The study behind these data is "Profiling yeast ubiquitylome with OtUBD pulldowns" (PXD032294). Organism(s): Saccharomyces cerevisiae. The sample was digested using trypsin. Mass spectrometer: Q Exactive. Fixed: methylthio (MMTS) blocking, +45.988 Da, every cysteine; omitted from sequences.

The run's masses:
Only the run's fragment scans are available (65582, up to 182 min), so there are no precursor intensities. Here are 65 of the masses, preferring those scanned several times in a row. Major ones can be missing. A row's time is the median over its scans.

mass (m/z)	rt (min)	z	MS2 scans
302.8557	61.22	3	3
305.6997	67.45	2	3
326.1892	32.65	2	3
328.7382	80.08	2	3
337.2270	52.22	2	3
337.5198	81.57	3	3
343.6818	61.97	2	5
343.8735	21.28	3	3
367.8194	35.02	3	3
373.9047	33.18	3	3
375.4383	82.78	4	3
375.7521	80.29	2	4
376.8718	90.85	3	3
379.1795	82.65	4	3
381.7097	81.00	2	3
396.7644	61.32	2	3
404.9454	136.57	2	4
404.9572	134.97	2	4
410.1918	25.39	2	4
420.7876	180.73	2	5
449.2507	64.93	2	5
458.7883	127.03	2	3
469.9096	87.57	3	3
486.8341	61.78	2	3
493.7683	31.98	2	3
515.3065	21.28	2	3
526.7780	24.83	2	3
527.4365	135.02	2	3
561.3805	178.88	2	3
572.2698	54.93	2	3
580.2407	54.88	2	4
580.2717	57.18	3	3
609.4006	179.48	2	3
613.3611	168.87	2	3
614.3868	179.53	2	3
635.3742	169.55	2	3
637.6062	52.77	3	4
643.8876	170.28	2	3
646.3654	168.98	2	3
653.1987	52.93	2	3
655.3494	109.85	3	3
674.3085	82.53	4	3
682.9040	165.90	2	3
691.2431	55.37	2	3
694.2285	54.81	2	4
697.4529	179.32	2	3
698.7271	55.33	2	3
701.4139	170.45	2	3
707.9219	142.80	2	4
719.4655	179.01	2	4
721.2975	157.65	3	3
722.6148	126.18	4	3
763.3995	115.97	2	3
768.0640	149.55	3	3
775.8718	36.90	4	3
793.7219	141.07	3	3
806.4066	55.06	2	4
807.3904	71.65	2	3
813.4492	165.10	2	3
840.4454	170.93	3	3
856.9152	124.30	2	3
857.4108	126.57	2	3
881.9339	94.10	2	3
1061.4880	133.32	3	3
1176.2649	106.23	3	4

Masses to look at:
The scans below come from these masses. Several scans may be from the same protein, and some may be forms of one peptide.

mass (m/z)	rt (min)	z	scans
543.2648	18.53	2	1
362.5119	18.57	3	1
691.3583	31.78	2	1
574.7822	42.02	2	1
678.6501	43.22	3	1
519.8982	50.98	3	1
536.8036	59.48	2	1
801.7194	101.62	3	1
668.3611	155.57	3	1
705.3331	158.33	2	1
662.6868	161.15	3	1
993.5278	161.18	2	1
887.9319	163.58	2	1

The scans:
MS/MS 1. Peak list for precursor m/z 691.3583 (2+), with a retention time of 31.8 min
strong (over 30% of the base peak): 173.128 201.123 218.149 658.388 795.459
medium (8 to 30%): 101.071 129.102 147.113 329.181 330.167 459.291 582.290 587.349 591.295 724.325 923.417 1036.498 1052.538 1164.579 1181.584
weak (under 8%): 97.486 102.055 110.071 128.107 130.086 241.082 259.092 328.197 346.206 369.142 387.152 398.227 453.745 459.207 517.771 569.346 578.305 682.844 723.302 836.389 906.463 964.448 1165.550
Proposed peptide: TVEEQHAQLQAK
ID confidence: 99%
From: EH domain-containing and endocytosis protein 1 (EDE1, P34216)
Matched peaks: 147.11 (y1) | 218.15 (y2) | 346.21 (y3) | 459.29 (y4) | 587.35 (y5) | 658.39 (y6) | 398.23 (y7(2+)) | 1052.54 (y9) | 1181.58 (y10) | 591.30 (y10(2+)) | 201.12 (b2) | 330.17 (b3) | 459.21 (b4) | 724.33 (b6) | 923.42 (b8) | 1036.50 (b9) | 1164.58 (b10) | 129.10 (y1-H2O) | 130.09 (y1-NH3) | 328.20 (y3-H2O) | 329.18 (y3-NH3) | 906.46 (y8-NH3) | 453.75 (y8-NH3(2+)) | 517.77 (y9-H2O(2+)) | 582.29 (y10-H2O(2+)) | 173.13 (a2) | 682.84 (precursor-NH3(2+)) | 241.08 (EE-H2O internal) | 259.09 (EE internal) | 369.14 (EEQ-H2O internal) | 387.15 (EEQ internal) | 101.07 (immonium Q) | 102.06 (immonium E) | 110.07 (immonium H)

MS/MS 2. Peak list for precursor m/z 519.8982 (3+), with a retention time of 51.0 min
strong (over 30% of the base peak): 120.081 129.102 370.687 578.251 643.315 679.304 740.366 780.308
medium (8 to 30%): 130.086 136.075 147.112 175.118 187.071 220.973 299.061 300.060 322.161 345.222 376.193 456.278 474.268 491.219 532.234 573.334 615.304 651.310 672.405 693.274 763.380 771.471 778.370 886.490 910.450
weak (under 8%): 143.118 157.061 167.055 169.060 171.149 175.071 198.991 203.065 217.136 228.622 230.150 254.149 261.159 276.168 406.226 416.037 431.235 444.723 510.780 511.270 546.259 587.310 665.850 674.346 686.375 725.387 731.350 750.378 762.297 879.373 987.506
Proposed peptide: M[Oxidation]RPMFVSDSDSNR
ID confidence: 60%
Other candidates: MRPM[Oxidation]FVSDSDSNR, 35%
The peaks do not settle the modification site.
From: Mannosyl phosphorylinositol ceramide synthase regulatory protein CSG2 (CSG2, P35206)
Matched peaks (best match): 175.12 (y1) | 376.19 (y3) | 491.22 (y4) | 578.25 (y5) | 693.27 (y6) | 780.31 (y7) | 879.37 (y8) | 532.23 (b4) | 679.30 (b5) | 778.37 (b6) | 762.30 (y7-H2O) | 615.30 (b5-CH4SO) | 651.31 (a5) | 750.38 (a6) | 120.08 (immonium F)

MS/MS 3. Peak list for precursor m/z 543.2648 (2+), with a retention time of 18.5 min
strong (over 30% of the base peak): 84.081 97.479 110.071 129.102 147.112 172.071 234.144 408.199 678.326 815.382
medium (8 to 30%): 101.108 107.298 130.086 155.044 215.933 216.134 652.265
Proposed peptide: GNVHEDTVSK
ID confidence: 99%
From: EH domain-containing and endocytosis protein 1 (EDE1, P34216)
Matched peaks: 147.11 (y1) | 234.14 (y2) | 678.33 (y6) | 815.38 (y7) | 172.07 (b2) | 408.20 (b4) | 652.27 (b6) | 129.10 (y1-H2O) | 130.09 (y1-NH3) | 216.13 (y2-H2O) | 155.04 (b2-NH3) | 84.08 (immonium K-NH3) | 101.11 (immonium K) | 110.07 (immonium H)

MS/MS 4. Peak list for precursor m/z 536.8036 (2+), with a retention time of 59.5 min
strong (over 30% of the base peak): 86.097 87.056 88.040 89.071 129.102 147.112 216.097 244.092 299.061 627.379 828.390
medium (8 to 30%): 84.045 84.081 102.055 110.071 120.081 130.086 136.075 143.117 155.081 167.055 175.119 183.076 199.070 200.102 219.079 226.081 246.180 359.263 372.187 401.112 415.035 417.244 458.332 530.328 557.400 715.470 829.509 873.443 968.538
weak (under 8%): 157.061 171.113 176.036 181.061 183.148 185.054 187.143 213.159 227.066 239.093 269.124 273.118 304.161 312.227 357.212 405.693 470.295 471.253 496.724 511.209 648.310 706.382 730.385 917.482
Proposed peptide: NENSAVVLVK
ID confidence: 99%
From: Mannosyl phosphorylinositol ceramide synthase regulatory protein CSG2 (CSG2, P35206)
Matched peaks: 147.11 (y1) | 246.18 (y2) | 359.26 (y3) | 458.33 (y4) | 557.40 (y5) | 715.47 (y7) | 829.51 (y8) | 244.09 (b2) | 129.10 (y1-H2O) | 130.09 (y1-NH3) | 226.08 (b2-H2O) | 227.07 (b2-NH3) | 87.06 (a1) | 216.10 (a2) | 273.12 (NSA internal) | 312.23 (VVL internal) | 357.21 (SAVV internal) | 372.19 (NSAV internal) | 84.05 (immonium E-H2O) | 84.08 (immonium K-NH3) | 86.10 (immonium L/I) | 102.06 (immonium E)

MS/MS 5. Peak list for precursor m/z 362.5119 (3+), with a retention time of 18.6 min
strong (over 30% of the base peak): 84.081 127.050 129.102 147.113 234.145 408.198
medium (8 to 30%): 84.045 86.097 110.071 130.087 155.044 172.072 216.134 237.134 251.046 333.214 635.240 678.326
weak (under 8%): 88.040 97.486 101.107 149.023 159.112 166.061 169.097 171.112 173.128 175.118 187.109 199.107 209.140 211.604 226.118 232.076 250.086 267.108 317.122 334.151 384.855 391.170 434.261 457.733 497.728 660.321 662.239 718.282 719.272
The same neutral mass as scan 3, at another charge and at about the same time. The peaks in common include scan 3's b2, b4, y1, y2 and y6.
Proposed peptide: GNVHEDTVSK
ID confidence: 99%
From: EH domain-containing and endocytosis protein 1 (EDE1, P34216)
Matched peaks: 147.11 (y1) | 234.15 (y2) | 333.21 (y3) | 434.26 (y4) | 678.33 (y6) | 457.73 (y8(2+)) | 172.07 (b2) | 408.20 (b4) | 129.10 (y1-H2O) | 130.09 (y1-NH3) | 216.13 (y2-H2O) | 660.32 (y6-H2O) | 155.04 (b2-NH3) | 391.17 (b4-NH3) | 635.24 (b6-NH3) | 159.11 (VS-CO internal) | 169.10 (VS-H2O internal) | 187.11 (VS internal) | 209.14 (VH-CO internal) | 237.13 (VH internal) | 267.11 (HE internal) | 84.05 (immonium E-H2O) | 84.08 (immonium K-NH3) | 88.04 (immonium D) | 101.11 (immonium K) | 110.07 (immonium H)

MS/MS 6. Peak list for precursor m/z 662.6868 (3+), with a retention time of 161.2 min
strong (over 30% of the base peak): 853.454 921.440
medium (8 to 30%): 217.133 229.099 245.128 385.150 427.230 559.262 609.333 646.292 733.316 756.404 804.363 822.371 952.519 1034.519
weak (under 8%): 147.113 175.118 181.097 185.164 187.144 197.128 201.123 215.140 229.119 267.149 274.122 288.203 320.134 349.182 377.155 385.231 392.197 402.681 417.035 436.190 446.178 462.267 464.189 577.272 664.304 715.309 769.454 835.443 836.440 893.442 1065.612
Proposed peptide: [Gln->pyro-Glu]-QHAGSLSSAVLVPFFLSSR
ID confidence: 99%
From: EH domain-containing and endocytosis protein 1 (EDE1, P34216)
Matched peaks: 175.12 (y1) | 349.18 (y3) | 462.27 (y4) | 609.33 (y5) | 756.40 (y6) | 853.45 (y7) | 427.23 (y7(2+)) | 952.52 (y8) | 1065.61 (y9) | 320.13 (b3) | 377.16 (b4) | 464.19 (b5) | 577.27 (b6) | 664.30 (b7) | 822.37 (b9) | 921.44 (b10) | 1034.52 (b11) | 835.44 (y7-H2O) | 446.18 (b5-H2O) | 559.26 (b6-H2O) | 646.29 (b7-H2O) | 733.32 (b8-H2O) | 804.36 (b9-H2O) | 402.68 (b9-H2O(2+)) | 436.19 (a5) | 893.44 (a10) | 197.13 (VP internal) | 201.12 (SL internal) | 217.13 (PF-CO internal) | 245.13 (PF internal) | 392.20 (PFF internal)

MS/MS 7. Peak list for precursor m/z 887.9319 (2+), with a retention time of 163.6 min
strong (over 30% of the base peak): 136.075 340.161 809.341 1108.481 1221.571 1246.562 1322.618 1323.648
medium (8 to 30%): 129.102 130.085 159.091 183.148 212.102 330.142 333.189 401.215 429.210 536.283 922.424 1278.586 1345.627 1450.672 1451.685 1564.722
Proposed peptide: LPNQTLGEIWALCDR
ID confidence: 99%
From: EH domain-containing and endocytosis protein 1 (EDE1, P34216)
Matched peaks: 809.34 (y6) | 922.42 (y7) | 1108.48 (y9) | 1221.57 (y10) | 1322.62 (y11) | 1450.67 (y12) | 1564.72 (y13) | 536.28 (b5-H2O) | 183.15 (a2) | 212.10 (PN internal) | 340.16 (PNQ internal) | 429.21 (EIW internal) | 159.09 (immonium W) | 1451.69 (y12 isotope)

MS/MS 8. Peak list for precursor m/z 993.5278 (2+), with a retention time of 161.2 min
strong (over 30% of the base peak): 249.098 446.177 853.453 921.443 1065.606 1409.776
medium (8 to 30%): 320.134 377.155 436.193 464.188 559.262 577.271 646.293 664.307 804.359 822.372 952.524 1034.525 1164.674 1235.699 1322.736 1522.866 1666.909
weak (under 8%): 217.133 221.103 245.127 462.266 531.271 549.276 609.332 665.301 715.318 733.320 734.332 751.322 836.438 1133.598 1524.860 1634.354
Same neutral mass as scan 6, in a different charge state and at about the same time. Recurring here: that scan's b9, b10, b11, y4, y5, y7, y8 and y9.
Proposed peptide: [Gln->pyro-Glu]-QHAGSLSSAVLVPFFLSSR
ID confidence: 99%
From: EH domain-containing and endocytosis protein 1 (EDE1, P34216)
Matched peaks: 462.27 (y4) | 609.33 (y5) | 853.45 (y7) | 952.52 (y8) | 1065.61 (y9) | 1164.67 (y10) | 1322.74 (y12) | 1409.78 (y13) | 1522.87 (y14) | 1666.91 (y16) | 249.10 (b2) | 320.13 (b3) | 377.16 (b4) | 464.19 (b5) | 577.27 (b6) | 664.31 (b7) | 822.37 (b9) | 921.44 (b10) | 1034.53 (b11) | 1133.60 (b12) | 245.13 (y2-NH3) | 446.18 (b5-H2O) | 559.26 (b6-H2O) | 646.29 (b7-H2O) | 733.32 (b8-H2O) | 804.36 (b9-H2O) | 221.10 (a2) | 436.19 (a5) | 549.28 (a6)

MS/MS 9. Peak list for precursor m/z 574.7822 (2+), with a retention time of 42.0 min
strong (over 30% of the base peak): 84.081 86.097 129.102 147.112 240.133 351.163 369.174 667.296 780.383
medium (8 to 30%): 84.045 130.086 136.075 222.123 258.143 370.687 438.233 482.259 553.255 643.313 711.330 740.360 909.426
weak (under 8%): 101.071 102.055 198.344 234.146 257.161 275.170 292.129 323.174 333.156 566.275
Proposed peptide: [Gln->pyro-Glu]-QKELNDYQK
ID confidence: 99%
From: EH domain-containing and endocytosis protein 1 (EDE1, P34216)
Matched peaks: 147.11 (y1) | 275.17 (y2) | 438.23 (y3) | 553.26 (y4) | 667.30 (y5) | 780.38 (y6) | 909.43 (y7) | 240.13 (b2) | 369.17 (b3) | 482.26 (b4) | 711.33 (b6) | 129.10 (y1-H2O) | 130.09 (y1-NH3) | 257.16 (y2-H2O) | 258.14 (y2-NH3) | 222.12 (b2-H2O) | 351.16 (b3-H2O) | 84.05 (a1) | 292.13 (YQ internal) | 84.08 (immonium K-NH3) | 86.10 (immonium L/I) | 101.07 (immonium Q) | 102.06 (immonium E) | 136.08 (immonium Y)

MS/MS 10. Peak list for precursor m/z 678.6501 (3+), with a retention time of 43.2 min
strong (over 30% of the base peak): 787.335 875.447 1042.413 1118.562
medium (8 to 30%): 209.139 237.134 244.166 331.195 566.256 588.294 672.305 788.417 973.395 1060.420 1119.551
Proposed peptide: RANSNEDGESVSSIQESPK
ID confidence: 99%
From: EH domain-containing and endocytosis protein 1 (EDE1, P34216)
Matched peaks: 244.17 (y2) | 331.20 (y3) | 588.29 (y5) | 788.42 (y7) | 875.45 (y8) | 672.31 (b6) | 787.34 (b7) | 973.40 (b9) | 1060.42 (b10) | 1042.41 (b10-H2O)

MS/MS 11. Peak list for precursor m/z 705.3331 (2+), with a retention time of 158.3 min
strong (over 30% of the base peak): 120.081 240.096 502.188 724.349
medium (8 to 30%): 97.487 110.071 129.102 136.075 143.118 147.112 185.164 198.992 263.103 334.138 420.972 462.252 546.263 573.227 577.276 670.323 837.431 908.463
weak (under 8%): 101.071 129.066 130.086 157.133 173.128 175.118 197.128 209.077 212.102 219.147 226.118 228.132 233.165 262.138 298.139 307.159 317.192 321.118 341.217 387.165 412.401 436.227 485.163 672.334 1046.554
Proposed peptide: [Gln->pyro-Glu]-QQFDAIFDSLDK
ID confidence: 99%
From: EH domain-containing and endocytosis protein 1 (EDE1, P34216)
Matched peaks: 147.11 (y1) | 262.14 (y2) | 462.25 (y4) | 577.28 (y5) | 724.35 (y6) | 837.43 (y7) | 908.46 (y8) | 240.10 (b2) | 387.17 (b3) | 502.19 (b4) | 573.23 (b5) | 129.10 (y1-H2O) | 130.09 (y1-NH3) | 485.16 (b4-NH3) | 212.10 (a2) | 263.10 (FD internal) | 334.14 (FDA internal) | 101.07 (immonium Q) | 120.08 (immonium F)

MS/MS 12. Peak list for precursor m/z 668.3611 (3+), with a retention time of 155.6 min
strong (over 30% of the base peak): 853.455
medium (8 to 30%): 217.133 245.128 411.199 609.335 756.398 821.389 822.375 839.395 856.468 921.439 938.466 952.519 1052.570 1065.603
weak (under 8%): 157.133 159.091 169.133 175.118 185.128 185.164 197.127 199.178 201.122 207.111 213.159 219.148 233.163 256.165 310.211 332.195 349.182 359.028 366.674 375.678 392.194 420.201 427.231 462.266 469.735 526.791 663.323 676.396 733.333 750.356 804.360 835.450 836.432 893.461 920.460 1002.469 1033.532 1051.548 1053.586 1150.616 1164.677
Compared with scan 8, this peptide measures about 17.02 Da heavier. Recurring here: that scan's y4, y5, y7, y8, y9 and y10. Moved by the same mass: that scan's b9 to 839.40, b10 to 938.47, b11 to 1051.55, b12 to 1150.62.
Proposed peptide: QHAGSLSSAVLVPFFLSSR
ID confidence: 99%
From: EH domain-containing and endocytosis protein 1 (EDE1, P34216)
Matched peaks: 175.12 (y1) | 349.18 (y3) | 462.27 (y4) | 609.34 (y5) | 756.40 (y6) | 853.46 (y7) | 427.23 (y7(2+)) | 952.52 (y8) | 1065.60 (y9) | 1164.68 (y10) | 839.40 (b9) | 420.20 (b9(2+)) | 938.47 (b10) | 469.74 (b10(2+)) | 1051.55 (b11) | 1150.62 (b12) | 835.45 (y7-H2O) | 836.43 (y7-NH3) | 663.32 (b7-H2O) | 750.36 (b8-H2O) | 375.68 (b8-H2O(2+)) | 821.39 (b9-H2O) | 822.38 (b9-NH3) | 411.20 (b9-H2O(2+)) | 920.46 (b10-H2O) | 921.44 (b10-NH3) | 1033.53 (b11-H2O) | 169.13 (VP-CO internal) | 185.16 (VL-CO internal) | 197.13 (VP internal) | 201.12 (SL internal) | 213.16 (VL internal) | 217.13 (PF-CO internal) | 245.13 (PF internal) | 310.21 (LVP internal) | 392.19 (PFF internal)

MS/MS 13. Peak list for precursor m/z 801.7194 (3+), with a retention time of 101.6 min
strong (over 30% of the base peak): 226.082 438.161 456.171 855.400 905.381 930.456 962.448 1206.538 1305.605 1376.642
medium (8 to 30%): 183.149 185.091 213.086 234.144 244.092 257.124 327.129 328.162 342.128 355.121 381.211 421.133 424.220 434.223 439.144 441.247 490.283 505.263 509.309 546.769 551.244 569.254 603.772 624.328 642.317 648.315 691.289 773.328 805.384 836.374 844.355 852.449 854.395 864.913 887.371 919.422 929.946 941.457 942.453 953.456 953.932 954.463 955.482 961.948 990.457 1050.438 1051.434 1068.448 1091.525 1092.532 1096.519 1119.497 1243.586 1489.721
Proposed peptide: ENETLAQQLAVSEANYHAAESK
ID confidence: 99%
From: EH domain-containing and endocytosis protein 1 (EDE1, P34216)
Matched peaks: 234.14 (y2) | 434.22 (y4) | 505.26 (y5) | 642.32 (y6) | 805.38 (y7) | 919.42 (y8) | 990.46 (y9) | 1119.50 (y10) | 1206.54 (y11) | 603.77 (y11(2+)) | 1305.61 (y12) | 1376.64 (y13) | 1489.72 (y14) | 244.09 (b2) | 551.24 (y10-H2O(2+)) | 864.91 (y16-NH3(2+)) | 226.08 (b2-H2O) | 355.12 (b3-H2O) | 456.17 (b4-H2O) | 569.25 (b5-H2O) | 328.16 (AQQ internal) | 441.25 (LAQQ internal)

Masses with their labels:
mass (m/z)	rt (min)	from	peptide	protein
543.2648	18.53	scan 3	GNVHEDTVSK	EDE1
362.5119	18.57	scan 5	GNVHEDTVSK	EDE1
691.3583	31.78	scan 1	TVEEQHAQLQAK	EDE1
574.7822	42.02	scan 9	[Gln->pyro-Glu]-QKELNDYQK	EDE1
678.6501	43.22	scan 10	RANSNEDGESVSSIQESPK	EDE1
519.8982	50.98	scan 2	M[Oxidation]RPMFVSDSDSNR (site uncertain)	CSG2
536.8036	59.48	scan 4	NENSAVVLVK	CSG2
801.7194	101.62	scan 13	ENETLAQQLAVSEANYHAAESK	EDE1
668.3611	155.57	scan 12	QHAGSLSSAVLVPFFLSSR	EDE1
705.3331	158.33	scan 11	[Gln->pyro-Glu]-QQFDAIFDSLDK	EDE1
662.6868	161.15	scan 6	[Gln->pyro-Glu]-QHAGSLSSAVLVPFFLSSR	EDE1
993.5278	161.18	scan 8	[Gln->pyro-Glu]-QHAGSLSSAVLVPFFLSSR	EDE1
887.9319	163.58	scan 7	LPNQTLGEIWALCDR	EDE1

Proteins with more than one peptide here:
- Scans 1, 3, 5, 6, 7, 8, 9, 10, 11, 12 and 13: 8 peptides of EH domain-containing and endocytosis protein 1 (EDE1, P34216). These scans cover residues 167-181, 279-309, 675-696, 781-801, 913-922 and 1084-1102 of its 1381 residues.
- Scans 2 and 4: 2 peptides of Mannosyl phosphorylinositol ceramide synthase regulatory protein CSG2 (CSG2, P35206). These scans cover residues 78-90 and 275-284 of its 410 residues.